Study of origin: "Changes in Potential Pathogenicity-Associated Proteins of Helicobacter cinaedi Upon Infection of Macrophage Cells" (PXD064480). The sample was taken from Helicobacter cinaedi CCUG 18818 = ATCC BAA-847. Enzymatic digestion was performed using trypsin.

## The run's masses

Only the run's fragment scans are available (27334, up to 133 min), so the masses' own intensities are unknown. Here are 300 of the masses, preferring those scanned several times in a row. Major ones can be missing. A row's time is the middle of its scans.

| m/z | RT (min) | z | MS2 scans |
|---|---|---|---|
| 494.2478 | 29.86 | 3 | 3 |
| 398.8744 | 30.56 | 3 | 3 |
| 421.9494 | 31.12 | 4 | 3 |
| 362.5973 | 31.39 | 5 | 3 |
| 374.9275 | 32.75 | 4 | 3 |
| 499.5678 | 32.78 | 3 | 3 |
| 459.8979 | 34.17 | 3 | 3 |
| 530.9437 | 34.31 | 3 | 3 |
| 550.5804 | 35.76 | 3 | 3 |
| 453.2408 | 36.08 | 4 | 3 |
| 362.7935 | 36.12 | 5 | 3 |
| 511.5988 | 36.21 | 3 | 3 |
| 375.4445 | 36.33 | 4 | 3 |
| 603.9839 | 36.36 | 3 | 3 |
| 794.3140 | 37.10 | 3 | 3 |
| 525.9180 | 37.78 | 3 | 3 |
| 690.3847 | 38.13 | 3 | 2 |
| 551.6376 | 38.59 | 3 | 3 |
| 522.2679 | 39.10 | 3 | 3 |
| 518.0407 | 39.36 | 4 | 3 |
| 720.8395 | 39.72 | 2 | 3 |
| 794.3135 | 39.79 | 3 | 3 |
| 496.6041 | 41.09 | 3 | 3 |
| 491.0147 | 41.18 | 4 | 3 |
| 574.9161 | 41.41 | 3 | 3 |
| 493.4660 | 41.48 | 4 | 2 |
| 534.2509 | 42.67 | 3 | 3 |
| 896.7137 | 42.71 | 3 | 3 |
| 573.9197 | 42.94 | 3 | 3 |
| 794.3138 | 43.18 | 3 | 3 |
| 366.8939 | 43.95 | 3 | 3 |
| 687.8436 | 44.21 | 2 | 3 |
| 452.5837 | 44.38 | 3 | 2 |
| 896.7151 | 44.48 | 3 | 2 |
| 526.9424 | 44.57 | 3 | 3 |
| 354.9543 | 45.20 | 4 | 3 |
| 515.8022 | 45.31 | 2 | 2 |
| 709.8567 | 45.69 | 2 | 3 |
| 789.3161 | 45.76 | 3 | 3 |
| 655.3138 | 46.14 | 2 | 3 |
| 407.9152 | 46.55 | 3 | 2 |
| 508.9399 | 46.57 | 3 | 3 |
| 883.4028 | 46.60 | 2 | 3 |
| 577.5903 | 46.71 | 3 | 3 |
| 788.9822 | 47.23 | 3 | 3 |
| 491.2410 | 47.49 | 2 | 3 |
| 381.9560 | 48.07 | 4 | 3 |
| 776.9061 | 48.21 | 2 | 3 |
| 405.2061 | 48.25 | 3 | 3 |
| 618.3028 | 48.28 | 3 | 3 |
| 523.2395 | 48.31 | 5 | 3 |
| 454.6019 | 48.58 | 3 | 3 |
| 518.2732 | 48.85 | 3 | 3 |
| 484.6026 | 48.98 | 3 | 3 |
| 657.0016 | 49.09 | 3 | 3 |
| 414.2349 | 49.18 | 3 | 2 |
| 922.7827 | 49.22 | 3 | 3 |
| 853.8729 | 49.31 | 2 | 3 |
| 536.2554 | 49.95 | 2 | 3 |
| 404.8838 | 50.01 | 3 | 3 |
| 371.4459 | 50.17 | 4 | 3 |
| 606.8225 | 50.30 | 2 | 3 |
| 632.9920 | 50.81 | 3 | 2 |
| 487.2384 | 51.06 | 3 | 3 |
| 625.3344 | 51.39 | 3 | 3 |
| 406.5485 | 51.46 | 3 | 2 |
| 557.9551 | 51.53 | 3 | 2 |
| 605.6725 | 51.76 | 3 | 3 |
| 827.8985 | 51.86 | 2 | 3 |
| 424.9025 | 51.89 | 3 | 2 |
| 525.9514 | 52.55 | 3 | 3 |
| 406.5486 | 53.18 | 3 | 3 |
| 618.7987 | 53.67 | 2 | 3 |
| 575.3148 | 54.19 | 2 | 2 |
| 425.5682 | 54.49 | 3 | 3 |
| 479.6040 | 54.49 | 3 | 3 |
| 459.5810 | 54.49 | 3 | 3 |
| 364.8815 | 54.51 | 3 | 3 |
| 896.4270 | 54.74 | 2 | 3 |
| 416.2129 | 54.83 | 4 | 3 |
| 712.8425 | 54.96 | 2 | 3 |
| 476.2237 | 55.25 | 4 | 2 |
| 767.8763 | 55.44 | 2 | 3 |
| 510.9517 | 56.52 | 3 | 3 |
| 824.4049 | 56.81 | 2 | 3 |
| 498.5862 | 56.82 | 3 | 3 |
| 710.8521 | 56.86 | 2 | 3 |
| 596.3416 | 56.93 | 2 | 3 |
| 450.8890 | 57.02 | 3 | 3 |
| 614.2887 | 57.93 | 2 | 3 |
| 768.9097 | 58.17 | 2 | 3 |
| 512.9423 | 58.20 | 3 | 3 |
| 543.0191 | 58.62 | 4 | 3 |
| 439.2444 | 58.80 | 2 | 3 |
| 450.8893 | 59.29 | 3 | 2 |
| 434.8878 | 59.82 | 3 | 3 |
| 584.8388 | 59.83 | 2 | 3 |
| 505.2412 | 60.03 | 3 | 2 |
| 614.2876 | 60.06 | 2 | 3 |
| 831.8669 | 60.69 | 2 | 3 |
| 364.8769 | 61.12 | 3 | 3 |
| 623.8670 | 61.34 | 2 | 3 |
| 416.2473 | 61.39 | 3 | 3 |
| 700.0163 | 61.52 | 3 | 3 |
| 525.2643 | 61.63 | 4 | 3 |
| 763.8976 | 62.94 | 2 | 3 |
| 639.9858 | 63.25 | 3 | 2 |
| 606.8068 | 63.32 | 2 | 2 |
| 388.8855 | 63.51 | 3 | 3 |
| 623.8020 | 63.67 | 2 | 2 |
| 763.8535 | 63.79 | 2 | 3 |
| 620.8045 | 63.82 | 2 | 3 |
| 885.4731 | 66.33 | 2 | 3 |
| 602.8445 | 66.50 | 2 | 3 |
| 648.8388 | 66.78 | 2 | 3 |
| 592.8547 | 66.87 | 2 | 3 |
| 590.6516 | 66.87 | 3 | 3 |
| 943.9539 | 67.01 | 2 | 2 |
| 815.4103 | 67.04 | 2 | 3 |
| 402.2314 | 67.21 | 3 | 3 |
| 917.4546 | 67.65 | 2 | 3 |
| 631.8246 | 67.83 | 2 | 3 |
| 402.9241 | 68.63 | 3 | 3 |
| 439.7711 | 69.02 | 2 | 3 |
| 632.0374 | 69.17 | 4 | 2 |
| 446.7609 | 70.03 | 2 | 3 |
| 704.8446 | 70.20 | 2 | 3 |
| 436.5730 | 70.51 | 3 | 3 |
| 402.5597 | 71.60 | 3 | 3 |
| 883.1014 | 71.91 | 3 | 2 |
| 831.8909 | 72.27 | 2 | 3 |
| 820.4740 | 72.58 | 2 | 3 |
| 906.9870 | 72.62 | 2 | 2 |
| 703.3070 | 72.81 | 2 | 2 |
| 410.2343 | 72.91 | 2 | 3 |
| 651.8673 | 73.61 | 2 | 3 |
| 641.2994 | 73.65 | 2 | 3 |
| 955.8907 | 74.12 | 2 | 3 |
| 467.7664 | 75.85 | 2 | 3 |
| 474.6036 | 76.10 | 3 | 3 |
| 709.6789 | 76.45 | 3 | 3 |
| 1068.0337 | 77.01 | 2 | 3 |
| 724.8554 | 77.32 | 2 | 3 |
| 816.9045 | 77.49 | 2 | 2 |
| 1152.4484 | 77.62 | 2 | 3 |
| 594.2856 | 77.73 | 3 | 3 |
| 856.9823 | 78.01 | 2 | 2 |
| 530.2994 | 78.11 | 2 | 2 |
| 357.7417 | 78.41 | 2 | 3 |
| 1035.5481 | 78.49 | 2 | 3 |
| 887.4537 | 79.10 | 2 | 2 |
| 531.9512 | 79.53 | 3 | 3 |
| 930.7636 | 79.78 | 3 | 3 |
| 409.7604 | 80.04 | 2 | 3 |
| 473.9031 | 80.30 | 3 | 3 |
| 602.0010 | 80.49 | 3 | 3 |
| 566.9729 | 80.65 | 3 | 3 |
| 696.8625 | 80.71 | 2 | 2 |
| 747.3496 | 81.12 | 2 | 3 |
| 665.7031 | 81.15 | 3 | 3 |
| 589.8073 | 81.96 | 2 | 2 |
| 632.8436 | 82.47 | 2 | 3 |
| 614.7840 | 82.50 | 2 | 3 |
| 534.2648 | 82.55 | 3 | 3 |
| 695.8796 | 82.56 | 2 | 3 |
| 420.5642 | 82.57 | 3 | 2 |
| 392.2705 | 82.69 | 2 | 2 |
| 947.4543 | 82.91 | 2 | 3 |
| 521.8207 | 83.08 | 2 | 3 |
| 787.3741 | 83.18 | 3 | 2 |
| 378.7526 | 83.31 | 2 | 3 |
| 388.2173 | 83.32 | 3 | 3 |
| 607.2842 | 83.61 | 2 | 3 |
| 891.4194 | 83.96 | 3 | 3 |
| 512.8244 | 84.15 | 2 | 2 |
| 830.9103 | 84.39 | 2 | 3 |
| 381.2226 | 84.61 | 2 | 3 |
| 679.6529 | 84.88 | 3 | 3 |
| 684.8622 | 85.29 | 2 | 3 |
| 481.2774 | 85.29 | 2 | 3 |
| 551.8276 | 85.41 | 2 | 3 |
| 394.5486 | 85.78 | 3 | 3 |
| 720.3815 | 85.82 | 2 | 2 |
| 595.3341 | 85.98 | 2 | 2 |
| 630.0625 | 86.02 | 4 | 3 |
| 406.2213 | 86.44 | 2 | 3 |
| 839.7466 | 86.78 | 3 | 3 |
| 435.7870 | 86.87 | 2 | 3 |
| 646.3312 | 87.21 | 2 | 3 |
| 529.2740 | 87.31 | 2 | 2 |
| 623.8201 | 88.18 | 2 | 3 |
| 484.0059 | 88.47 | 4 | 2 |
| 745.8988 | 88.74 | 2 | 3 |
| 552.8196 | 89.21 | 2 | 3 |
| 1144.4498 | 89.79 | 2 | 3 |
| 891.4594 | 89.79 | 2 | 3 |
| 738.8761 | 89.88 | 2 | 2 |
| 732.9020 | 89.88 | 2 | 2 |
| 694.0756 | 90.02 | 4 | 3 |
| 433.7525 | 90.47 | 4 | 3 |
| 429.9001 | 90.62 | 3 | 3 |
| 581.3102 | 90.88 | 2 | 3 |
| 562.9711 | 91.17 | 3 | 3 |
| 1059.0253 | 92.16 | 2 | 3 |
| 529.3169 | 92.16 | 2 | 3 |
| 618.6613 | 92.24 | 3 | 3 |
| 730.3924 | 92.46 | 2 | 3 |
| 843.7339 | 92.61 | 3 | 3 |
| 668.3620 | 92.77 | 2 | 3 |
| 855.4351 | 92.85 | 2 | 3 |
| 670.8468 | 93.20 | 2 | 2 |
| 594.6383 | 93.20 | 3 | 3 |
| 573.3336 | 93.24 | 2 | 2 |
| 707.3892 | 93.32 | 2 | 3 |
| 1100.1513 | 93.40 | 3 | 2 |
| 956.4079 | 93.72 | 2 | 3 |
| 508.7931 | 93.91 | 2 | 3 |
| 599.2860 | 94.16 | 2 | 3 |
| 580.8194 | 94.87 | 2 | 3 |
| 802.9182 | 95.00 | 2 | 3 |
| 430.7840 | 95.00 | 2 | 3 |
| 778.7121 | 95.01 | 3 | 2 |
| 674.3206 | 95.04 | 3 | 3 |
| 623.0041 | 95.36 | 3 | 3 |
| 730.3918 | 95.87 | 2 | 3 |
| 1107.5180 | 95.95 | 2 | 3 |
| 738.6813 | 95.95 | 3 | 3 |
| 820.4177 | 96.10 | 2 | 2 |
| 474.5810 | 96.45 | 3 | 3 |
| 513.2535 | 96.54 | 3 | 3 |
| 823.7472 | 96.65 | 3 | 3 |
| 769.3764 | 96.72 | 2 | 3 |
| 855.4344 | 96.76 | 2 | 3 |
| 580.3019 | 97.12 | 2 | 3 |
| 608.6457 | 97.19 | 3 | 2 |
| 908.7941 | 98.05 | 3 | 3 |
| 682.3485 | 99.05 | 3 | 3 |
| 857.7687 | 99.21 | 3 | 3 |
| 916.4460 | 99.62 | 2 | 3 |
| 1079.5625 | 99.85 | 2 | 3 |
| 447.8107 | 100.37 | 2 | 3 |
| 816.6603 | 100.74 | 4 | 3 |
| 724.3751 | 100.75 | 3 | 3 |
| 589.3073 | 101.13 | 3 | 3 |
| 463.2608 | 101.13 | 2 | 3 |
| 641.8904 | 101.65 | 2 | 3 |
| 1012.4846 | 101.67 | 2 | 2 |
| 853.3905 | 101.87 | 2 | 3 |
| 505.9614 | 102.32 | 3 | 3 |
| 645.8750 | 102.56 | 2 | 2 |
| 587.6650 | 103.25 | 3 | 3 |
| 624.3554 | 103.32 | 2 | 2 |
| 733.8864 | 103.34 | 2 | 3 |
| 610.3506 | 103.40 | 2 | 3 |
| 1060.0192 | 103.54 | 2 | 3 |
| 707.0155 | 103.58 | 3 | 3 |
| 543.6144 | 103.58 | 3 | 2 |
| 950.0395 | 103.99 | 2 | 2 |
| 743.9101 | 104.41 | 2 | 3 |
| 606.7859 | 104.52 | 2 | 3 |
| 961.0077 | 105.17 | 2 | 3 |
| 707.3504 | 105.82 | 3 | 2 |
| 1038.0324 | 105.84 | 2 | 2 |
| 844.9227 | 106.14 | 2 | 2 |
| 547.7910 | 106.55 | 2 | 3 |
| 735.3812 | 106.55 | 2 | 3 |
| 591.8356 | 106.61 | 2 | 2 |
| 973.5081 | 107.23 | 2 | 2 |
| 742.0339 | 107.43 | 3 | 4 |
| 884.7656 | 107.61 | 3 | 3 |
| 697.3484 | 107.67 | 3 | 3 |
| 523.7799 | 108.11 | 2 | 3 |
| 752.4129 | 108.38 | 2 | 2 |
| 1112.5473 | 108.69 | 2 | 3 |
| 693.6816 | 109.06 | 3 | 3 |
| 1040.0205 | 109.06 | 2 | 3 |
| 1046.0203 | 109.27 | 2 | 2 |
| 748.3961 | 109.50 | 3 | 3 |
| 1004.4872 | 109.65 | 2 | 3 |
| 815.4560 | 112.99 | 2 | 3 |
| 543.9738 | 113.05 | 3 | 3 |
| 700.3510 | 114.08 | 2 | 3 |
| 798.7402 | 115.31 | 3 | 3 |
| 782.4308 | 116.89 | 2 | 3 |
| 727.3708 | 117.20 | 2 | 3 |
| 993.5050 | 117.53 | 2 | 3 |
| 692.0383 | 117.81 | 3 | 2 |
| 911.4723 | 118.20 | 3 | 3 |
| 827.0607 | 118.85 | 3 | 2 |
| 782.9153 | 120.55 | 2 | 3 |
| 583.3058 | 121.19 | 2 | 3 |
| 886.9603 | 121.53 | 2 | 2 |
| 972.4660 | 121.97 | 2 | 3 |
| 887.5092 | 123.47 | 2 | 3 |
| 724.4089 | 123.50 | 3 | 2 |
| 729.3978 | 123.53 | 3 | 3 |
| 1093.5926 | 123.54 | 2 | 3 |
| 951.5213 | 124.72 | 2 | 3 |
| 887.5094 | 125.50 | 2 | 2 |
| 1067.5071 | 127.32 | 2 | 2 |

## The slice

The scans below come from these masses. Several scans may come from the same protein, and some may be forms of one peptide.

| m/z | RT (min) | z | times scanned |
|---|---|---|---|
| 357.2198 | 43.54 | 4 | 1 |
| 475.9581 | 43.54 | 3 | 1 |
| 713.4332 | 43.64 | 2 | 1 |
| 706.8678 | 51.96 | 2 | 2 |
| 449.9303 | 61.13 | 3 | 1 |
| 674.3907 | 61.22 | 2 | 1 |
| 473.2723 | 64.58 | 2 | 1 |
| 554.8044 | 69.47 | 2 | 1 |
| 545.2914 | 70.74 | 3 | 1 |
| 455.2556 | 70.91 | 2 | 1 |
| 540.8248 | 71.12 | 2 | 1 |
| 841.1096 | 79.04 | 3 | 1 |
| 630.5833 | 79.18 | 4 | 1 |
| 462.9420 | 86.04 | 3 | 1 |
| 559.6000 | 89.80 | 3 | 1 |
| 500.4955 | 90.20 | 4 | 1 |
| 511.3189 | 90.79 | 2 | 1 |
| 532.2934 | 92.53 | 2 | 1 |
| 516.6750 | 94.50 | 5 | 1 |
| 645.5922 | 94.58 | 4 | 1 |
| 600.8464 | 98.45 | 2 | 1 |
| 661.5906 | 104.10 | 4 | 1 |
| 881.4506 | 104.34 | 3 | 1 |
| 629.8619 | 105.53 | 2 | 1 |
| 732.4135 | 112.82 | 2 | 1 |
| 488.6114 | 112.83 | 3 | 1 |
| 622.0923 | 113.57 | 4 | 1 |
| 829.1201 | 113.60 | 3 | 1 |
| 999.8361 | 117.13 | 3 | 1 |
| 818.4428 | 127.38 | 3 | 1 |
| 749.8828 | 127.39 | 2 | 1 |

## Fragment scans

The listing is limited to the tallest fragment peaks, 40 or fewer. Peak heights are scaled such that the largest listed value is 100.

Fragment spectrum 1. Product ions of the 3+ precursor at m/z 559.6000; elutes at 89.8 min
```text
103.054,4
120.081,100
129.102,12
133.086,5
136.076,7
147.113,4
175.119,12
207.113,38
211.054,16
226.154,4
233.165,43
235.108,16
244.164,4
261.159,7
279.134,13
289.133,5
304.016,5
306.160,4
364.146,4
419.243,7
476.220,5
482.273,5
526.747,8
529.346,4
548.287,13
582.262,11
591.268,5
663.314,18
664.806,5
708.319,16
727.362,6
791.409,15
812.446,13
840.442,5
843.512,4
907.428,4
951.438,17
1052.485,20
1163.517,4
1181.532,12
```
Proposed peptide: FLSFETC(+57.02)KDELMR selected as M+1
Assignment confidence: 0.99
Other contenders: n/a
Matched peaks: {"175.119": "y1", "306.160": "y2", "419.243": "y3", "548.287": "y4", "663.314": "y5", "791.409": "y6", "951.438": "y7", "476.220": "y7(2+)", "1052.485": "y8", "526.747": "y8(2+)", "1181.532": "y9", "591.268": "y9(2+)", "664.806": "y10(2+)", "708.319": "y11(2+)", "261.159": "b2", "289.133": "y2-17", "1163.517": "y9-18", "582.262": "y9-18(2+)", "233.165": "a2", "207.113": "internal SF-28", "235.108": "internal SF", "120.081": "immonium F"}

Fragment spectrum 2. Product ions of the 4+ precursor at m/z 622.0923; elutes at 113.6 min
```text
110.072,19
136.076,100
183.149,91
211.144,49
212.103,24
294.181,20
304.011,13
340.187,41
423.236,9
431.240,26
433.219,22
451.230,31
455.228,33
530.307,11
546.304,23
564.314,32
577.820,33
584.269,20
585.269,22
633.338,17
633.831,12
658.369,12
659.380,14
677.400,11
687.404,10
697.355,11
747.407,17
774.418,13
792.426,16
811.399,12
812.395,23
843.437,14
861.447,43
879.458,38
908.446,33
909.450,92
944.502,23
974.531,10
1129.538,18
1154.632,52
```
Proposed peptide: EALHILDSIPIEPLGTQQVHFK
Assignment confidence: 0.99
Other contenders: n/a
Matched peaks: {"294.181": "y2", "431.240": "y3", "530.307": "y4", "658.369": "y5", "944.502": "y8", "1154.632": "y10", "577.820": "y10(2+)", "747.407": "y13(2+)", "451.230": "b4", "564.314": "b5", "677.400": "b6", "792.426": "b7", "879.458": "b8", "633.338": "y11-18(2+)", "633.831": "y11-17(2+)", "433.219": "b4-18", "546.304": "b5-18", "774.418": "b7-18", "861.447": "b8-18", "974.531": "b9-18", "423.236": "a4", "183.149": "internal IP-28", "211.144": "internal IP", "340.187": "internal PIE", "110.072": "immonium H"}
Probably co-isolated: LGYPNIFMMR, charge 2, m/z 621.31; its peaks: y4 584.269, y5 697.355, y6 811.399, y7 908.446

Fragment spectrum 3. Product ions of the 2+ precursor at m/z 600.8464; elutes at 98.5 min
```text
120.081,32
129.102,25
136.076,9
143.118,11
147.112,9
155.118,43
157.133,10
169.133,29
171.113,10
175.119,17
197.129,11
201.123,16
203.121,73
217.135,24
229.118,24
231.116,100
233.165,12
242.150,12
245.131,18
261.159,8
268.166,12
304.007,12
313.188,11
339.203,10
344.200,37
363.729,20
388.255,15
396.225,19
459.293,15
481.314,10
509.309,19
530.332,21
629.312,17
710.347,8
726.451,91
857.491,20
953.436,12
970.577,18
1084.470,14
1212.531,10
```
Proposed peptide: VMLMPVAAGIAK
Assignment confidence: 0.99
Other contenders: n/a
Matched peaks: {"147.112": "y1", "388.255": "y4", "459.293": "y5", "530.332": "y6", "726.451": "y8", "363.729": "y8(2+)", "857.491": "y9", "970.577": "y10", "231.116": "b2", "344.200": "b3", "129.102": "y1-18", "201.123": "y2-17", "203.121": "a2", "143.118": "internal VA-28", "169.133": "internal PV-28", "171.113": "internal VA", "197.129": "internal PV", "217.135": "internal ML-28", "242.150": "internal VAA", "245.131": "internal ML", "268.166": "internal PVA", "313.188": "internal AAGI", "339.203": "internal PVAA", "396.225": "internal PVAAG", "509.309": "internal PVAAGI"}

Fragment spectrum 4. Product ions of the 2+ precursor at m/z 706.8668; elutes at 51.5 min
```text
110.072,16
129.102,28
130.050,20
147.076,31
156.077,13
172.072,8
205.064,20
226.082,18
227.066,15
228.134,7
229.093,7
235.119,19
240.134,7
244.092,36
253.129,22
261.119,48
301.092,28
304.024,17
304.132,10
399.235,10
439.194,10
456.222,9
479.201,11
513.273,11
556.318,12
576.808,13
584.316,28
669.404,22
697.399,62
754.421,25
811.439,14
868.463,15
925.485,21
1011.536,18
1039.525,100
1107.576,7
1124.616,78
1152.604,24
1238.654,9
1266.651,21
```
Proposed peptide: RIENALGGGGNINQ
Assignment confidence: 0.99
Other contenders: n/a
Matched peaks: {"147.076": "y1", "261.119": "y2", "399.235": "b3", "513.273": "b4", "584.316": "b5", "697.399": "b6", "754.421": "b7", "811.439": "b8", "868.463": "b9", "925.485": "b10", "1039.525": "b11", "1152.604": "b12", "576.808": "b12(2+)", "1266.651": "b13", "130.050": "y1-17", "244.092": "y2-17", "556.318": "a5", "669.404": "a6", "1011.536": "a11", "1124.616": "a12", "1238.654": "a13", "172.072": "internal GN", "228.134": "internal NI", "229.093": "internal GGN"}

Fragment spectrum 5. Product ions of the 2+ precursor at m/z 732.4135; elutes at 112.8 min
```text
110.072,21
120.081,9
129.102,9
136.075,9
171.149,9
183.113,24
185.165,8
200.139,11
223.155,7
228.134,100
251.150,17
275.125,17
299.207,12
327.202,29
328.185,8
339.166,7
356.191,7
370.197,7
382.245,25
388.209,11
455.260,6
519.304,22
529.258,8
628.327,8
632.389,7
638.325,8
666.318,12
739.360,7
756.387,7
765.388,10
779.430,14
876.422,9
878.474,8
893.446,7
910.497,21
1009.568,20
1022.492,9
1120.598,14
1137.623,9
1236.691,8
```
Proposed peptide: GAVVQVMFLHHLI
Assignment confidence: 0.99
Other contenders: n/a
Matched peaks: {"382.245": "y3", "519.304": "y4", "632.389": "y5", "910.497": "y7", "1009.568": "y8", "1137.623": "y9", "1236.691": "y10", "228.134": "b3", "327.202": "b4", "455.260": "b5", "1120.598": "y9-17", "200.139": "a3", "299.207": "a4", "223.155": "internal LH-28", "251.150": "internal LH", "275.125": "internal HH", "388.209": "internal LHH", "529.258": "internal MFLH", "110.072": "immonium H", "120.081": "immonium F"}

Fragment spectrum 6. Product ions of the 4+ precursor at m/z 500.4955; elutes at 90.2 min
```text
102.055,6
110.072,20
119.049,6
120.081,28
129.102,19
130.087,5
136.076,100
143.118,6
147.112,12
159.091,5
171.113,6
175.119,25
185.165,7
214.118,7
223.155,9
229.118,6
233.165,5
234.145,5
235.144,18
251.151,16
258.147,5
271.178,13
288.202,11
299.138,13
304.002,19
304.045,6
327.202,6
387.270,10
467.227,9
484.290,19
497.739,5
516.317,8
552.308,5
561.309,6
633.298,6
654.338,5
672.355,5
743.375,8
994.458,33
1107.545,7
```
Proposed peptide: VYYSEIHLPTYHDFSK
Assignment confidence: 0.90
Other contenders: n/a
Matched peaks: {"147.112": "y1", "234.145": "y2", "633.298": "y5", "994.458": "y8", "497.739": "y8(2+)", "1107.545": "y9", "129.102": "y1-18", "130.087": "y1-17", "235.144": "a2", "223.155": "internal IH-28", "251.151": "internal IH", "467.227": "internal SEIH", "102.055": "immonium E", "110.072": "immonium H", "120.081": "immonium F", "136.076": "immonium Y"}

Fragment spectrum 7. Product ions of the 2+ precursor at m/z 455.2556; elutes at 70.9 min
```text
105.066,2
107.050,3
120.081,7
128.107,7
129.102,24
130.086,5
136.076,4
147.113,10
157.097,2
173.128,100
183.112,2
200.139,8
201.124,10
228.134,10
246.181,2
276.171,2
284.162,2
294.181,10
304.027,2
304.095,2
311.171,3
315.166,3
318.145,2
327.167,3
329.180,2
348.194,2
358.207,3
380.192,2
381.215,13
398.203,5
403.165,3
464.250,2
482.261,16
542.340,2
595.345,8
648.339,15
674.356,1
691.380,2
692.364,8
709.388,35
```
Proposed peptide: SINLTSFK
Assignment confidence: 0.99
Other contenders: n/a
Matched peaks: {"147.113": "y1", "294.181": "y2", "381.215": "y3", "482.261": "y4", "595.345": "y5", "709.388": "y6", "201.124": "b2", "315.166": "b3", "129.102": "y1-18", "130.086": "y1-17", "276.171": "y2-18", "464.250": "y4-18", "691.380": "y6-18", "692.364": "y6-17", "183.112": "b2-18", "173.128": "a2", "200.139": "internal IN-28", "228.134": "internal IN", "311.171": "internal NLT-18", "329.180": "internal NLT", "120.081": "immonium F"}

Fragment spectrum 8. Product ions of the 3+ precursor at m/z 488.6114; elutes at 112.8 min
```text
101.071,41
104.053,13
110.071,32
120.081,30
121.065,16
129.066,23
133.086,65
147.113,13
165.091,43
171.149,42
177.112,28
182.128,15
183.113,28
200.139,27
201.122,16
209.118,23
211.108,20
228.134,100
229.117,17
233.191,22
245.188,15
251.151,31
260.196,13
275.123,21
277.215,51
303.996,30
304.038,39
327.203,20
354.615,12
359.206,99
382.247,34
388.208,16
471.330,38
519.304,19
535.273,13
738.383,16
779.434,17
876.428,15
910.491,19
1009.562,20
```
The same neutral mass as scan 5, in a different charge state and at about the same time. The peaks in common include scan 5's b3, b4, y3, y4, y7 and y8.
Proposed peptide: GAVVQVMFLHHLI
Assignment confidence: 0.99
Other contenders: n/a
Matched peaks: {"245.188": "y2", "382.247": "y3", "519.304": "y4", "910.491": "y7", "1009.562": "y8", "129.066": "b2", "228.134": "b3", "327.203": "b4", "101.071": "a2", "200.139": "a3", "388.208": "internal LHH", "104.053": "immonium M", "110.071": "immonium H", "120.081": "immonium F"}

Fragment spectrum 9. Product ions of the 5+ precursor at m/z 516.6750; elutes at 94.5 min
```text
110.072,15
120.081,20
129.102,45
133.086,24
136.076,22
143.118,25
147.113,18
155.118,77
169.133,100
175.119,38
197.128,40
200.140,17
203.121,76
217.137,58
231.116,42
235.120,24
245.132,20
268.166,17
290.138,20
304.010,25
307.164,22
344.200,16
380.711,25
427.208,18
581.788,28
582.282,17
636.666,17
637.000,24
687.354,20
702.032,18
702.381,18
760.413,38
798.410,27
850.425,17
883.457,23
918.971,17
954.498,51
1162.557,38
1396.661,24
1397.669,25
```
Proposed peptide: VMLMPVAAGIAKPHPNTYFLHDR selected as M+1
Assignment confidence: 0.99
Other contenders: n/a
Matched peaks: {"175.119": "y1", "427.208": "y3", "687.354": "y5", "850.425": "y6", "1162.557": "y9", "581.788": "y9(2+)", "1396.661": "y11", "798.410": "y13(2+)", "883.457": "y15(2+)", "918.971": "y16(2+)", "954.498": "y17(2+)", "636.666": "y17(3+)", "702.032": "y19(3+)", "231.116": "b2", "344.200": "b3", "203.121": "a2", "169.133": "internal PV-28", "197.128": "internal PV", "200.140": "internal AK", "217.137": "internal ML-28", "235.120": "internal PH", "245.132": "internal ML", "268.166": "internal PVA", "110.072": "immonium H", "120.081": "immonium F", "136.076": "immonium Y", "637.000": "y17(3+) isotope", "1397.669": "y11 isotope"}

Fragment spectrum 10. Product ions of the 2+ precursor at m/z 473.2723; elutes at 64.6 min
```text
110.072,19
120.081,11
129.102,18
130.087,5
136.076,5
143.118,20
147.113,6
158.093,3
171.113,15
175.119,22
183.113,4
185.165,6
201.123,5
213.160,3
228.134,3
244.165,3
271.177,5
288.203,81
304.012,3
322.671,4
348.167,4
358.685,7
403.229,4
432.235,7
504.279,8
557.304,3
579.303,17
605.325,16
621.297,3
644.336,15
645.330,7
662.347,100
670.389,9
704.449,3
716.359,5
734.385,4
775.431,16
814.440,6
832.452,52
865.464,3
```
Proposed peptide: LGIGTTDLR
Assignment confidence: 0.99
Other contenders: n/a
Matched peaks: {"175.119": "y1", "288.203": "y2", "403.229": "y3", "504.279": "y4", "605.325": "y5", "662.347": "y6", "775.431": "y7", "832.452": "y8", "171.113": "b2", "158.093": "y1-17", "271.177": "y2-17", "644.336": "y6-18", "322.671": "y6-18(2+)", "814.440": "y8-18", "143.118": "a2", "228.134": "internal GIG"}

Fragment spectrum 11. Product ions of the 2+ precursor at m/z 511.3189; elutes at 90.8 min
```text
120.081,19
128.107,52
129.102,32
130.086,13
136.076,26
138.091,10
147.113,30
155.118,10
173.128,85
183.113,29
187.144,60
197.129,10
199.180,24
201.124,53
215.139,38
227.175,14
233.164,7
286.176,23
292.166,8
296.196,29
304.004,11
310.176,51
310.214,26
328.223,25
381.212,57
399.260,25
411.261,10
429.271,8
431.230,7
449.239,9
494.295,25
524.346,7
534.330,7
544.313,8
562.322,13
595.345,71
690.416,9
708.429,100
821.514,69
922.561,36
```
Proposed peptide: VTILTIAYK
Assignment confidence: 0.99
Other contenders: n/a
Matched peaks: {"147.113": "y1", "310.176": "y2", "381.212": "y3", "494.295": "y4", "595.345": "y5", "708.429": "y6", "821.514": "y7", "411.261": "y7(2+)", "922.561": "y8", "201.124": "b2", "129.102": "y1-18", "130.086": "y1-17", "292.166": "y2-18", "690.416": "y6-18", "183.113": "b2-18", "296.196": "b3-18", "173.128": "a2", "187.144": "internal TI-28", "197.129": "internal TI-18", "199.180": "internal IL-28", "215.139": "internal TI", "227.175": "internal IL", "286.176": "internal TIA", "310.214": "internal TIL-18", "328.223": "internal TIL", "399.260": "internal LTIA", "429.271": "internal TILT", "449.239": "internal TIAY", "136.076": "immonium Y"}

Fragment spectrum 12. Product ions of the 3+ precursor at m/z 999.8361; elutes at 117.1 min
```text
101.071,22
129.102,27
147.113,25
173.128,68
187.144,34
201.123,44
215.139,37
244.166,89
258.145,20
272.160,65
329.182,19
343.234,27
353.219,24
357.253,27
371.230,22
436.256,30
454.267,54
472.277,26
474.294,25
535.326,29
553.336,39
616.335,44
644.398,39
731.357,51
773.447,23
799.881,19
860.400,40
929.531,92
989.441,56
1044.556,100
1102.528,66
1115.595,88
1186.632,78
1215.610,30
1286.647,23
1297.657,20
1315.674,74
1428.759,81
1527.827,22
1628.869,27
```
Proposed peptide: SLQSSMVNNLTHNTALAILEEN(+0.98)GSDLPK
Assignment confidence: 0.98
Other contenders: n/a
Matched peaks: {"147.113": "y1", "244.166": "y2", "357.253": "y3", "472.277": "y4", "616.335": "y6", "731.357": "y7", "860.400": "y8", "989.441": "y9", "1102.528": "y10", "1215.610": "y11", "1286.647": "y12", "201.123": "b2", "329.182": "b3", "799.881": "b15(2+)", "129.102": "y1-18", "454.267": "y4-18", "173.128": "a2", "101.071": "immonium Q"}

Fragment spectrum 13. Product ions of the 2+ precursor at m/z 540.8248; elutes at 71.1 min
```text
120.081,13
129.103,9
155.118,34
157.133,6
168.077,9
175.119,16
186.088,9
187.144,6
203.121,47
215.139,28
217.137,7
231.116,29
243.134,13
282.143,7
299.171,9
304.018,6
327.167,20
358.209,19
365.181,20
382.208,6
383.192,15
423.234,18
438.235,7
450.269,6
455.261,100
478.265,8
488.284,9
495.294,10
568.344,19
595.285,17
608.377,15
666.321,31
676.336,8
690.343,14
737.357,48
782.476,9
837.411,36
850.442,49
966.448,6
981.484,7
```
Proposed peptide: QGLTILPPNK
Assignment confidence: 0.99
Other contenders: n/a
Matched peaks: {"358.209": "y3", "455.261": "y4", "568.344": "y5", "782.476": "y7", "186.088": "b2", "299.171": "b3", "129.103": "y1-18", "438.235": "y4-17", "168.077": "b2-18", "282.143": "b3-17", "382.208": "b4-18", "383.192": "b4-17", "495.294": "b5-18", "608.377": "b6-18"}
Probably co-isolated: LEFSDEAIR, charge 2, m/z 540.27; its peaks: y1 175.119, b2 243.134, y4 488.284, y6 690.343, y7 837.411, y8 966.448

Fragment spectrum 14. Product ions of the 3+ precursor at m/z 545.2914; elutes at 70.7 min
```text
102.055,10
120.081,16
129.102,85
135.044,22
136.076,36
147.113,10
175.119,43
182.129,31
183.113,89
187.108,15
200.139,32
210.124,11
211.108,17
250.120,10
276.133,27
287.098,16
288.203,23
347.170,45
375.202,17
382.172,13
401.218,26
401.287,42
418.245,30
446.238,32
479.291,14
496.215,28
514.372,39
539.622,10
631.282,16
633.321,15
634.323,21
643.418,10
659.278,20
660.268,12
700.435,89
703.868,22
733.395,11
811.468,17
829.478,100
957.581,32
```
Proposed peptide: QVGDNYKEGEILLR
Assignment confidence: 0.99
Other contenders: n/a
Matched peaks: {"175.119": "y1", "288.203": "y2", "401.287": "y3", "514.372": "y4", "643.418": "y5", "700.435": "y6", "829.478": "y7", "957.581": "y8", "479.291": "y8(2+)", "703.868": "y12(2+)", "811.468": "y7-18", "210.124": "b2-18", "211.108": "b2-17", "382.172": "b4-18", "496.215": "b5-18", "659.278": "b6-18", "660.268": "b6-17", "200.139": "a2", "287.098": "internal GDN", "102.055": "immonium E", "136.076": "immonium Y"}

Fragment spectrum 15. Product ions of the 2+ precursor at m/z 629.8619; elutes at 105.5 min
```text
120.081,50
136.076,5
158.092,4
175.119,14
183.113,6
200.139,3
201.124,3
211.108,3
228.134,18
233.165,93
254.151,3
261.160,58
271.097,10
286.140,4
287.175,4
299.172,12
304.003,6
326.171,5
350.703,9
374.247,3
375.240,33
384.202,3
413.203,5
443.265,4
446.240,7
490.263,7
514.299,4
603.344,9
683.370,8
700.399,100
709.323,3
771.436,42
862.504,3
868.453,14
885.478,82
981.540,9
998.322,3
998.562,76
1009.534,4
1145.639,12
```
Proposed peptide: IFLNAPLDSIR
Assignment confidence: 0.99
Other contenders: n/a
Matched peaks: {"175.119": "y1", "375.240": "y3", "490.263": "y4", "603.344": "y5", "700.399": "y6", "350.703": "y6(2+)", "771.436": "y7", "885.478": "y8", "998.562": "y9", "1145.639": "y10", "261.160": "b2", "374.247": "b3", "158.092": "y1-17", "683.370": "y6-17", "868.453": "y8-17", "981.540": "y9-17", "233.165": "a2", "183.113": "internal SI-18", "200.139": "internal LN-28", "201.124": "internal SI", "228.134": "internal LN", "299.172": "internal LNA", "326.171": "internal PLD", "413.203": "internal PLDS", "446.240": "internal FLNA", "120.081": "immonium F"}

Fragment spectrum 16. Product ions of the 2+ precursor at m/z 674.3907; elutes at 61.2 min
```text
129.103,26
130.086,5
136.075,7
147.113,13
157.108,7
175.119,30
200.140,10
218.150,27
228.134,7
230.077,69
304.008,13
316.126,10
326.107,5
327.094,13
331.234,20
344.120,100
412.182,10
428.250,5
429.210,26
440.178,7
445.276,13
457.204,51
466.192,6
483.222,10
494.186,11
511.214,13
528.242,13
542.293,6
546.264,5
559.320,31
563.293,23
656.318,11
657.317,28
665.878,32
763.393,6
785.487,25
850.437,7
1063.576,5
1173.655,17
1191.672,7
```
Proposed peptide: RKYDLIIGVDR
Assignment confidence: 0.99
Other contenders: n/a
Matched peaks: {"175.119": "y1", "559.320": "y5", "785.487": "y7", "1063.576": "y9", "1191.672": "y10", "563.293": "b4", "1173.655": "b10", "157.108": "y1-18", "429.210": "y4-17", "542.293": "y5-17", "546.264": "b4-17", "665.878": "precursor-17(2+)", "136.075": "immonium Y"}

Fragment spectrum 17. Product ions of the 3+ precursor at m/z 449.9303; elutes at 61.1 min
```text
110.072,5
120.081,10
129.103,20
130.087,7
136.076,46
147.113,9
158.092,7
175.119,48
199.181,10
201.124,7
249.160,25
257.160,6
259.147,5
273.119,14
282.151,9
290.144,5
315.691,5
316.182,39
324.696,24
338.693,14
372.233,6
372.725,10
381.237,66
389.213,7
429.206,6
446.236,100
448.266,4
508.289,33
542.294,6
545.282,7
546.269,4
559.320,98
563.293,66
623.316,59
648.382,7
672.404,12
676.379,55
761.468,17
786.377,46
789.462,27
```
Same neutral mass as scan 16, at another charge and at about the same time. The peaks in common include scan 16's b4, y1 and y5.
Proposed peptide: RKYDLIIGVDR
Assignment confidence: 0.99
Other contenders: n/a
Matched peaks: {"175.119": "y1", "290.144": "y2", "389.213": "y3", "446.236": "y4", "559.320": "y5", "672.404": "y6", "448.266": "b3", "563.293": "b4", "282.151": "b4(2+)", "676.379": "b5", "338.693": "b5(2+)", "789.462": "b6", "158.092": "y1-17", "273.119": "y2-17", "429.206": "y4-17", "542.294": "y5-17", "545.282": "b4-18", "546.269": "b4-17", "648.382": "a5", "761.468": "a6", "136.076": "immonium Y"}

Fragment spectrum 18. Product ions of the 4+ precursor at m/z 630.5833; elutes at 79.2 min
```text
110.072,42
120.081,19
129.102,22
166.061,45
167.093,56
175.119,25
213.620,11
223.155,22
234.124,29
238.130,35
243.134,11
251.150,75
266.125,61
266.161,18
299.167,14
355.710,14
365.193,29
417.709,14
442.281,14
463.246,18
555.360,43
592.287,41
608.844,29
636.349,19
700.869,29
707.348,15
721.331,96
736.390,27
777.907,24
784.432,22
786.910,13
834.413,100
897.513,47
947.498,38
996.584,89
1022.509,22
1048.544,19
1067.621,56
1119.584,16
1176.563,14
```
Proposed peptide: IHKPPHIEATFEATLLEEC(+57.02)KR
Assignment confidence: 0.99
Other contenders: n/a
Matched peaks: {"175.119": "y1", "463.246": "y3", "592.287": "y4", "721.331": "y5", "834.413": "y6", "417.709": "y6(2+)", "947.498": "y7", "1048.544": "y8", "1119.584": "y9", "1022.509": "y17(2+)", "251.150": "b2", "355.710": "b6(2+)", "636.349": "b11(2+)", "700.869": "b12(2+)", "736.390": "b13(2+)", "786.910": "b14(2+)", "777.907": "b14-18(2+)", "223.155": "a2", "243.134": "internal IE", "266.161": "internal HK", "110.072": "immonium H", "120.081": "immonium F"}

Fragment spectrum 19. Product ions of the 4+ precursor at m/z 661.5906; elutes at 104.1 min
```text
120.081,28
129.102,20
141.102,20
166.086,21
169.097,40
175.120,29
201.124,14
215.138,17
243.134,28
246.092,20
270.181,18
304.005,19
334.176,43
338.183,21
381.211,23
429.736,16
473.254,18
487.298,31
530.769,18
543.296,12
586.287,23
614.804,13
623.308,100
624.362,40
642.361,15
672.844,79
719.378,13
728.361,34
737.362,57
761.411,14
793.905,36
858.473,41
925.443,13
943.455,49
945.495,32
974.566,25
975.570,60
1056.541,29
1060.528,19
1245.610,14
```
Proposed peptide: VGILC(+57.02)VGDEIIEVGQDSPHHNVVR selected as M+1
Assignment confidence: 0.99
Other contenders: n/a
Matched peaks: {"175.120": "y1", "487.298": "y4", "624.362": "y5", "761.411": "y6", "381.211": "y6(2+)", "858.473": "y7", "429.736": "y7(2+)", "945.495": "y8", "473.254": "y8(2+)", "1060.528": "y9", "530.769": "y9(2+)", "1245.610": "y11", "623.308": "y11(2+)", "672.844": "y12(2+)", "737.362": "y13(2+)", "793.905": "y14(2+)", "270.181": "b3", "543.296": "b5", "642.361": "b6", "943.455": "b9", "1056.541": "b10", "586.287": "y10-17(2+)", "614.804": "y11-17(2+)", "728.361": "y13-18(2+)", "925.443": "b9-18", "129.102": "a2", "215.138": "internal EI-28", "243.134": "internal EI"}

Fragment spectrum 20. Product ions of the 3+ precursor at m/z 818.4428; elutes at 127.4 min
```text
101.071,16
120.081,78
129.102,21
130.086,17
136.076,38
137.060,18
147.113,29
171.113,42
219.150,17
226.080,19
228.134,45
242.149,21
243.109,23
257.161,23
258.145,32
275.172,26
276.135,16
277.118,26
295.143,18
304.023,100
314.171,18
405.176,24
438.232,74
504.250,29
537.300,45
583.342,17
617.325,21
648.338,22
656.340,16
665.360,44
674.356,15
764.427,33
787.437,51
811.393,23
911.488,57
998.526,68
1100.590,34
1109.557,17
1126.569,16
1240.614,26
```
Proposed peptide: IGAFEVGLLAELNQSFVQVYQK
Assignment confidence: 0.99
Other contenders: n/a
Matched peaks: {"147.113": "y1", "275.172": "y2", "438.232": "y3", "537.300": "y4", "665.360": "y5", "764.427": "y6", "911.488": "y7", "998.526": "y8", "1126.569": "y9", "1240.614": "y10", "171.113": "b2", "242.149": "b3", "617.325": "b6", "674.356": "b7", "787.437": "b8", "1100.590": "b11", "129.102": "y1-18", "130.086": "y1-17", "257.161": "y2-18", "258.145": "y2-17", "648.338": "y5-17", "1109.557": "y9-17", "656.340": "b7-18", "228.134": "internal LN", "243.109": "internal NQ", "276.135": "internal GAF", "277.118": "internal FE", "314.171": "internal LAE", "405.176": "internal GAFE", "101.071": "immonium Q", "120.081": "immonium F", "136.076": "immonium Y"}

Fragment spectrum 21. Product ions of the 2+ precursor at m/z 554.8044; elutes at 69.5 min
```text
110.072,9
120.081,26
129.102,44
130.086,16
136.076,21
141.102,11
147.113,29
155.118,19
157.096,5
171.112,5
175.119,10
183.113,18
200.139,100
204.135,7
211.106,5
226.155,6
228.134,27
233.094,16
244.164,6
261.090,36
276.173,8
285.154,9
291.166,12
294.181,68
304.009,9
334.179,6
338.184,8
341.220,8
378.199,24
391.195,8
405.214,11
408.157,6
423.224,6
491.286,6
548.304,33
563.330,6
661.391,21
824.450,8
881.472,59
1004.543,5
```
Proposed peptide: NIGYIGLSSGK
Assignment confidence: 0.99
Other contenders: n/a
Matched peaks: {"147.113": "y1", "204.135": "y2", "291.166": "y3", "378.199": "y4", "491.286": "y5", "548.304": "y6", "661.391": "y7", "824.450": "y8", "881.472": "y9", "228.134": "b2", "285.154": "b3", "129.102": "y1-18", "130.086": "y1-17", "211.106": "b2-17", "200.139": "a2", "171.112": "internal IG", "334.179": "internal IGY", "391.195": "internal GYIG", "136.076": "immonium Y"}

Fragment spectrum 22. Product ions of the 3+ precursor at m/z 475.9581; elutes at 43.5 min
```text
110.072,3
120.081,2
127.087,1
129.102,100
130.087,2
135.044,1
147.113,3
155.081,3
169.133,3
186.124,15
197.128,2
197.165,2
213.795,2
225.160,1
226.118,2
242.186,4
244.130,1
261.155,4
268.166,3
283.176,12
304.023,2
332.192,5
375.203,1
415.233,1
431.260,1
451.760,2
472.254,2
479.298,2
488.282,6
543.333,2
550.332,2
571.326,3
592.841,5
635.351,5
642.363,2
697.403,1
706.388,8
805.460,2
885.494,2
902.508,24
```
Proposed peptide: LKPGKPVAFGVANK
Assignment confidence: 0.99
Other contenders: n/a
Matched peaks: {"147.113": "y1", "261.155": "y2", "332.192": "y3", "431.260": "y4", "488.282": "y5", "635.351": "y6", "706.388": "y7", "805.460": "y8", "902.508": "y9", "451.760": "y9(2+)", "592.841": "y12(2+)", "242.186": "b2", "129.102": "y1-18", "130.087": "y1-17", "244.130": "y2-17", "225.160": "b2-17", "268.166": "internal PVA", "283.176": "internal KPG", "375.203": "internal VAFG", "415.233": "internal PVAF", "472.254": "internal PVAFG", "479.298": "internal PGKPV", "550.332": "internal PGKPVA", "571.326": "internal PVAFGV", "120.081": "immonium F"}

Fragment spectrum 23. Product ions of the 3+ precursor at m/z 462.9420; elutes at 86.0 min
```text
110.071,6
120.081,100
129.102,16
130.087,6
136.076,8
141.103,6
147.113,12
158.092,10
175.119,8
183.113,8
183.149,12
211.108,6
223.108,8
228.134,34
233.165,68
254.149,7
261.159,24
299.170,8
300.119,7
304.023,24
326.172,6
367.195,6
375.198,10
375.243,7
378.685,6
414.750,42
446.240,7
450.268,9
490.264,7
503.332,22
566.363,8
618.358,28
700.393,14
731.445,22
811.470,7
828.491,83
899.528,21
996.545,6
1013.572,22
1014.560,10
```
Against scan 15, this peptide measures about 128.09 Da heavier. The peaks in common include scan 15's b2. Moved by the same mass, divided by the ion's charge: that scan's y3 to 503.332 (y4 here), y4 to 618.358 (y5 here), y5 to 731.445 (y6 here), y6 to 828.491 (y7 here), y6(2+) to 414.750 (y7(2+) here).
Proposed peptide: IFLNAPLDSIRK
Assignment confidence: 0.99
Other contenders: n/a
Matched peaks: {"147.113": "y1", "503.332": "y4", "618.358": "y5", "731.445": "y6", "828.491": "y7", "414.750": "y7(2+)", "899.528": "y8", "450.268": "y8(2+)", "1013.572": "y9", "261.159": "b2", "129.102": "y1-18", "130.087": "y1-17", "811.470": "y7-17", "996.545": "y9-17", "233.165": "a2", "228.134": "internal LN", "299.170": "internal LNA", "326.172": "internal PLD", "446.240": "internal FLNA", "120.081": "immonium F"}

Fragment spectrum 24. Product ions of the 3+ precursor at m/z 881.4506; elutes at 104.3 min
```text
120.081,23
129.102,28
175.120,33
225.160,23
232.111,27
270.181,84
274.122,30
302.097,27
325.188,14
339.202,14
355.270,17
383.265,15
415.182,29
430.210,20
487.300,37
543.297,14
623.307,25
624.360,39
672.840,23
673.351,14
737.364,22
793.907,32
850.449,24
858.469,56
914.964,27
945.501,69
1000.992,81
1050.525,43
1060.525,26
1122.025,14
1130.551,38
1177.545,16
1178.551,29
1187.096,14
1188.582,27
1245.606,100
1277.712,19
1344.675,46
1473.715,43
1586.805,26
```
Proposed peptide: VGILC(+57.02)VGDEIIEVGQDSPHHNVVR
Assignment confidence: 0.99
Other contenders: n/a
Matched peaks: {"175.120": "y1", "487.300": "y4", "624.360": "y5", "858.469": "y7", "945.501": "y8", "1060.525": "y9", "1188.582": "y10", "1245.606": "y11", "623.307": "y11(2+)", "1344.675": "y12", "672.840": "y12(2+)", "1473.715": "y13", "737.364": "y13(2+)", "1586.805": "y14", "793.907": "y14(2+)", "850.449": "y15(2+)", "914.964": "y16(2+)", "1000.992": "y18(2+)", "1050.525": "y19(2+)", "1130.551": "y20(2+)", "1187.096": "y21(2+)", "270.181": "b3", "383.265": "b4", "543.297": "b5", "1122.025": "y20-17(2+)", "129.102": "a2", "355.270": "a4", "274.122": "internal LC(+57.02)", "302.097": "internal GDE", "415.182": "internal GDEI", "430.210": "internal LC(+57.02)VG"}

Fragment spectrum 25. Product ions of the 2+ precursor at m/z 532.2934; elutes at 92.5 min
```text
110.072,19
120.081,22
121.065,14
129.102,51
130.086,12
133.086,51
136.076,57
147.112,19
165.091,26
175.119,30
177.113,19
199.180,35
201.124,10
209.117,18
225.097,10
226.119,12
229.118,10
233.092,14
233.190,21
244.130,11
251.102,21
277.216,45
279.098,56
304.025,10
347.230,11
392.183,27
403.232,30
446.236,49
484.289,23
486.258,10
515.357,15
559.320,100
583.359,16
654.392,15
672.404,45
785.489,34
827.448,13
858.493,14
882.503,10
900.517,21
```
Against scan 16, this peptide measures about 284.19 Da lighter. The peaks in common include that scan's y1, y5 and y7. Moved by the same mass: scan 16's b4 to 279.098 (b2 here).
Proposed peptide: YDLIIGVDR
Assignment confidence: 0.99
Other contenders: n/a
Matched peaks: {"175.119": "y1", "446.236": "y4", "559.320": "y5", "672.404": "y6", "785.489": "y7", "900.517": "y8", "279.098": "b2", "392.183": "b3", "654.392": "y6-18", "882.503": "y8-18", "251.102": "a2", "201.124": "internal DL-28", "229.118": "internal DL", "136.076": "immonium Y"}

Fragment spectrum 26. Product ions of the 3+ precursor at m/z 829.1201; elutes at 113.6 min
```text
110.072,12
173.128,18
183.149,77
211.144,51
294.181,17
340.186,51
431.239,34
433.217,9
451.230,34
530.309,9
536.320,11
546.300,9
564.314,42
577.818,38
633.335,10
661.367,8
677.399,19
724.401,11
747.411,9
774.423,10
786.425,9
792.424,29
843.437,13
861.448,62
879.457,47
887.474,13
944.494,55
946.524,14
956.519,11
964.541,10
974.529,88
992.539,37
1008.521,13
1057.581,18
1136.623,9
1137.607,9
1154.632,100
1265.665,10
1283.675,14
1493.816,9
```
The same neutral mass as scan 2, in a different charge state and at about the same time. The peaks in common include scan 2's b8, y2, y3, y4, y8, y10, y10(2+) and y13(2+).
Proposed peptide: EALHILDSIPIEPLGTQQVHFK
Assignment confidence: 0.99
Other contenders: n/a
Matched peaks: {"294.181": "y2", "431.239": "y3", "530.309": "y4", "786.425": "y6", "887.474": "y7", "944.494": "y8", "1057.581": "y9", "1154.632": "y10", "577.818": "y10(2+)", "1283.675": "y11", "1493.816": "y13", "747.411": "y13(2+)", "451.230": "b4", "564.314": "b5", "677.399": "b6", "792.424": "b7", "879.457": "b8", "992.539": "b9", "1136.623": "y10-18", "1137.607": "y10-17", "1265.665": "y11-18", "633.335": "y11-18(2+)", "433.217": "b4-18", "546.300": "b5-18", "861.448": "b8-18", "974.529": "b9-18", "536.320": "a5", "964.541": "a9", "183.149": "internal IP-28", "211.144": "internal IP", "340.186": "internal PIE", "110.072": "immonium H"}

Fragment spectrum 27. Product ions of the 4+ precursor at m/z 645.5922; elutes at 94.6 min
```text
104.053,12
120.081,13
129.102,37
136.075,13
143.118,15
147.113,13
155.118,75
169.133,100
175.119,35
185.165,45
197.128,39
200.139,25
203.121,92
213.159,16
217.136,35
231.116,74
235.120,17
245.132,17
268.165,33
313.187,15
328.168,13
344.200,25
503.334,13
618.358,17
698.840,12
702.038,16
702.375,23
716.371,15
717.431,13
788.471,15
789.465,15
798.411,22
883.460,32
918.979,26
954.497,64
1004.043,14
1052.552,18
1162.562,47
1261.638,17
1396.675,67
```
Proposed peptide: VMLMPVAAGIAKPHPNTYFLHDR selected as M+1
Assignment confidence: 0.99
Other contenders: n/a
Matched peaks: {"175.119": "y1", "1162.562": "y9", "1396.675": "y11", "698.840": "y11(2+)", "798.411": "y13(2+)", "883.460": "y15(2+)", "918.979": "y16(2+)", "954.497": "y17(2+)", "1052.552": "y19(2+)", "702.038": "y19(3+)", "231.116": "b2", "344.200": "b3", "203.121": "a2", "169.133": "internal PV-28", "197.128": "internal PV", "200.139": "internal AK", "217.136": "internal ML-28", "235.120": "internal PH", "245.132": "internal ML", "268.165": "internal PVA", "313.187": "internal AAGI", "328.168": "internal MPV", "104.053": "immonium M", "120.081": "immonium F", "136.075": "immonium Y", "702.375": "y19(3+) isotope"}

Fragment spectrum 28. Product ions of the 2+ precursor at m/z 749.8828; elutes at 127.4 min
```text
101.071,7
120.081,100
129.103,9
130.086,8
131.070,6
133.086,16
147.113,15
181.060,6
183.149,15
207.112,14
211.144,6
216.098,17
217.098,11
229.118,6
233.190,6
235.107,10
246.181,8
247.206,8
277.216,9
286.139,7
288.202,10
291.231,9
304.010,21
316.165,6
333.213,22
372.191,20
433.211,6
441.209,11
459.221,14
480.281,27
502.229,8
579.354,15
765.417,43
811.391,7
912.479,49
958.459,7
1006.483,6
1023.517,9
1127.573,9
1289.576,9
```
Proposed peptide: no peptide assigned

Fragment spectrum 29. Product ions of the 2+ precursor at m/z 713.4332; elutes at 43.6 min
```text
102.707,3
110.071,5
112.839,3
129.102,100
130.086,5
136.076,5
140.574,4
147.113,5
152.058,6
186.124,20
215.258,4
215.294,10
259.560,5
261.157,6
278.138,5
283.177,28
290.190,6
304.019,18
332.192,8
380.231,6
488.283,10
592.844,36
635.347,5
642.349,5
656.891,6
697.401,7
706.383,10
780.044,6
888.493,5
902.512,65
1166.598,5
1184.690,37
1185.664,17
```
The same neutral mass as scan 22, at another charge and at about the same time. The peaks in common include scan 22's y1, y2, y3, y5, y6, y7, y9 and y12(2+).
Proposed peptide: LKPGKPVAFGVANK
Assignment confidence: 0.99
Other contenders: n/a
Matched peaks: {"147.113": "y1", "261.157": "y2", "332.192": "y3", "488.283": "y5", "635.347": "y6", "706.383": "y7", "902.512": "y9", "1184.690": "y12", "592.844": "y12(2+)", "656.891": "y13(2+)", "129.102": "y1-18", "130.086": "y1-17", "186.124": "internal GK", "283.177": "internal KPG", "380.231": "internal PGKP"}

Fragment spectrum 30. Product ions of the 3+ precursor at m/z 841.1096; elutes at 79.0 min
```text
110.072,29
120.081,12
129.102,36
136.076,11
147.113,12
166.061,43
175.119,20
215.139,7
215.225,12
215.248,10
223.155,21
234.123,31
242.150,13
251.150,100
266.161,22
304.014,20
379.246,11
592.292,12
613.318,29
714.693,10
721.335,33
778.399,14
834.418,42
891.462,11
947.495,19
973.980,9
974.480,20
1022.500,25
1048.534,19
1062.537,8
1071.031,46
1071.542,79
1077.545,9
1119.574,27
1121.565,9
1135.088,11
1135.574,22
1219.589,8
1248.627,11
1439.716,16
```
Proposed peptide: IHKPPHIEATFEATLLEEC(+57.02)KR selected as M+2
Assignment confidence: 0.99
Other contenders: n/a
Matched peaks: {"175.119": "y1", "592.292": "y4", "721.335": "y5", "834.418": "y6", "947.495": "y7", "1048.534": "y8", "1119.574": "y9", "1248.627": "y10", "973.980": "y16(2+)", "1022.500": "y17(2+)", "1071.031": "y18(2+)", "1135.088": "y19(2+)", "251.150": "b2", "379.246": "b3", "1062.537": "y18-17(2+)", "778.399": "b14-17(2+)", "223.155": "a2", "215.139": "internal TL", "266.161": "internal HK", "110.072": "immonium H", "120.081": "immonium F", "974.480": "y16(2+) isotope", "1071.542": "y18(2+) isotope"}

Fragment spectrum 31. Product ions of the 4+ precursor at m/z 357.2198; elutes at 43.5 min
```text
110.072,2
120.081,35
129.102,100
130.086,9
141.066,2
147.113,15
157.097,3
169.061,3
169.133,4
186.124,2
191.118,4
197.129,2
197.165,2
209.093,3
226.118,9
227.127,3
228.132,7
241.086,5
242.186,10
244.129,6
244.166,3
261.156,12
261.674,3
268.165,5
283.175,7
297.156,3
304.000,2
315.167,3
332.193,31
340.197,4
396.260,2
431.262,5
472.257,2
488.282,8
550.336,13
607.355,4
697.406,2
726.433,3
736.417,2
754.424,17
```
The same neutral mass as scan 29, at another charge and at about the same time. Recurring here: scan 29's y1, y2, y3 and y5.
Proposed peptide: LKPGKPVAFGVANK
Assignment confidence: 0.99
Other contenders: n/a
Matched peaks: {"147.113": "y1", "261.156": "y2", "332.193": "y3", "431.262": "y4", "488.282": "y5", "242.186": "b2", "396.260": "b4", "129.102": "y1-18", "130.086": "y1-17", "244.129": "y2-17", "315.167": "y3-17", "268.165": "internal PVA", "283.175": "internal KPG", "472.257": "internal PVAFG", "550.336": "internal PGKPVA", "120.081": "immonium F"}

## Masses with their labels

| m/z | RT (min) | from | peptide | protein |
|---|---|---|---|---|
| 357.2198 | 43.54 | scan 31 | LKPGKPVAFGVANK | Molybdopterin molybdenumtransferase (A0AAI8QH33) |
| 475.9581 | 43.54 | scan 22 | LKPGKPVAFGVANK | Molybdopterin molybdenumtransferase (A0AAI8QH33) |
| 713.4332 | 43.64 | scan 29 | LKPGKPVAFGVANK | Molybdopterin molybdenumtransferase (A0AAI8QH33) |
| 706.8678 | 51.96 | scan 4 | RIENALGGGGNINQ | Glycosyl transferase (A0ABN0BDU9) |
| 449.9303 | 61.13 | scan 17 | RKYDLIIGVDR | Glycosyl transferase (A0ABN0BDU9) |
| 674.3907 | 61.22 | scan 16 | RKYDLIIGVDR | Glycosyl transferase (A0ABN0BDU9) |
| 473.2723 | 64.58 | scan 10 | LGIGTTDLR | Glycosyl transferase (A0ABN0BDU9) |
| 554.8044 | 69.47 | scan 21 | NIGYIGLSSGK | Glycosyl transferase (A0ABN0BDU9) |
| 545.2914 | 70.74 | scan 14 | QVGDNYKEGEILLR | Molybdopterin molybdenumtransferase (A0AAI8QH33) |
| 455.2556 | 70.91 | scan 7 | SINLTSFK | Glycosyl transferase (A0ABN0BDU9) |
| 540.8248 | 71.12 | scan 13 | QGLTILPPNK | Molybdopterin molybdenumtransferase (A0AAI8QH33) |
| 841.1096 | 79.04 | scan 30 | IHKPPHIEATFEATLLEEC(+57.02)KR selected as M+2 | Molybdopterin molybdenumtransferase (A0AAI8QH33) |
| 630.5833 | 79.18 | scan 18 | IHKPPHIEATFEATLLEEC(+57.02)KR | Molybdopterin molybdenumtransferase (A0AAI8QH33) |
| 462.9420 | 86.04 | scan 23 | IFLNAPLDSIRK | Molybdopterin molybdenumtransferase (A0AAI8QH33) |
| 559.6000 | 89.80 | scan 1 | FLSFETC(+57.02)KDELMR selected as M+1 | Glycosyl transferase (A0ABN0BDU9) |
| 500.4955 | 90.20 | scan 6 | VYYSEIHLPTYHDFSK | Glycosyl transferase (A0ABN0BDU9) |
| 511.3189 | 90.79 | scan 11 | VTILTIAYK | Glycosyl transferase (A0ABN0BDU9) |
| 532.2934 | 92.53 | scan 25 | YDLIIGVDR | Glycosyl transferase (A0ABN0BDU9) |
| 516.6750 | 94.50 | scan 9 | VMLMPVAAGIAKPHPNTYFLHDR selected as M+1 | Glycosyl transferase (A0ABN0BDU9) |
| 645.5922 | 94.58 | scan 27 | VMLMPVAAGIAKPHPNTYFLHDR selected as M+1 | Glycosyl transferase (A0ABN0BDU9) |
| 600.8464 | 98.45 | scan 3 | VMLMPVAAGIAK | Glycosyl transferase (A0ABN0BDU9) |
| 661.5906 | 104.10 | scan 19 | VGILC(+57.02)VGDEIIEVGQDSPHHNVVR selected as M+1 | Molybdopterin molybdenumtransferase (A0AAI8QH33) |
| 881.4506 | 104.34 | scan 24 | VGILC(+57.02)VGDEIIEVGQDSPHHNVVR | Molybdopterin molybdenumtransferase (A0AAI8QH33) |
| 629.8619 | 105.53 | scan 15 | IFLNAPLDSIR | Molybdopterin molybdenumtransferase (A0AAI8QH33) |
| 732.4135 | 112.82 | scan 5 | GAVVQVMFLHHLI | Molybdopterin molybdenumtransferase (A0AAI8QH33) |
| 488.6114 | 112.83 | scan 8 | GAVVQVMFLHHLI | Molybdopterin molybdenumtransferase (A0AAI8QH33) |
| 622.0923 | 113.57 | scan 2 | EALHILDSIPIEPLGTQQVHFK | Molybdopterin molybdenumtransferase (A0AAI8QH33) |
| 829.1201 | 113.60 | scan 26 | EALHILDSIPIEPLGTQQVHFK | Molybdopterin molybdenumtransferase (A0AAI8QH33) |
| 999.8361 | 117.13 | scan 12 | SLQSSMVNNLTHNTALAILEEN(+0.98)GSDLPK | Molybdopterin molybdenumtransferase (A0AAI8QH33) |
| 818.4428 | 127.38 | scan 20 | IGAFEVGLLAELNQSFVQVYQK | Molybdopterin molybdenumtransferase (A0AAI8QH33) |
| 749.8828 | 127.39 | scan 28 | unassigned | - |

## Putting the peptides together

- Scans 1, 3, 4, 6, 7, 9, 10, 11, 16, 17, 21, 25 and 27: 11 peptides of Glycosyl transferase (HCCG_02115, A0ABN0BDU9). These scans cover residues 43-51, 97-107, 177-199, 259-274, 298-308, 336-352 and 367-393 of its 393 residues.
- Scans 2, 5, 8, 12, 13, 14, 15, 18, 19, 20, 22, 23, 24, 26, 29, 30 and 31: 11 peptides of Molybdopterin molybdenumtransferase (moeA_1, A0AAI8QH33). These scans cover residues 12-33, 74-83, 126-137, 143-156, 161-182, 185-208, 284-297, 329-349 and 377-417 of its 417 residues.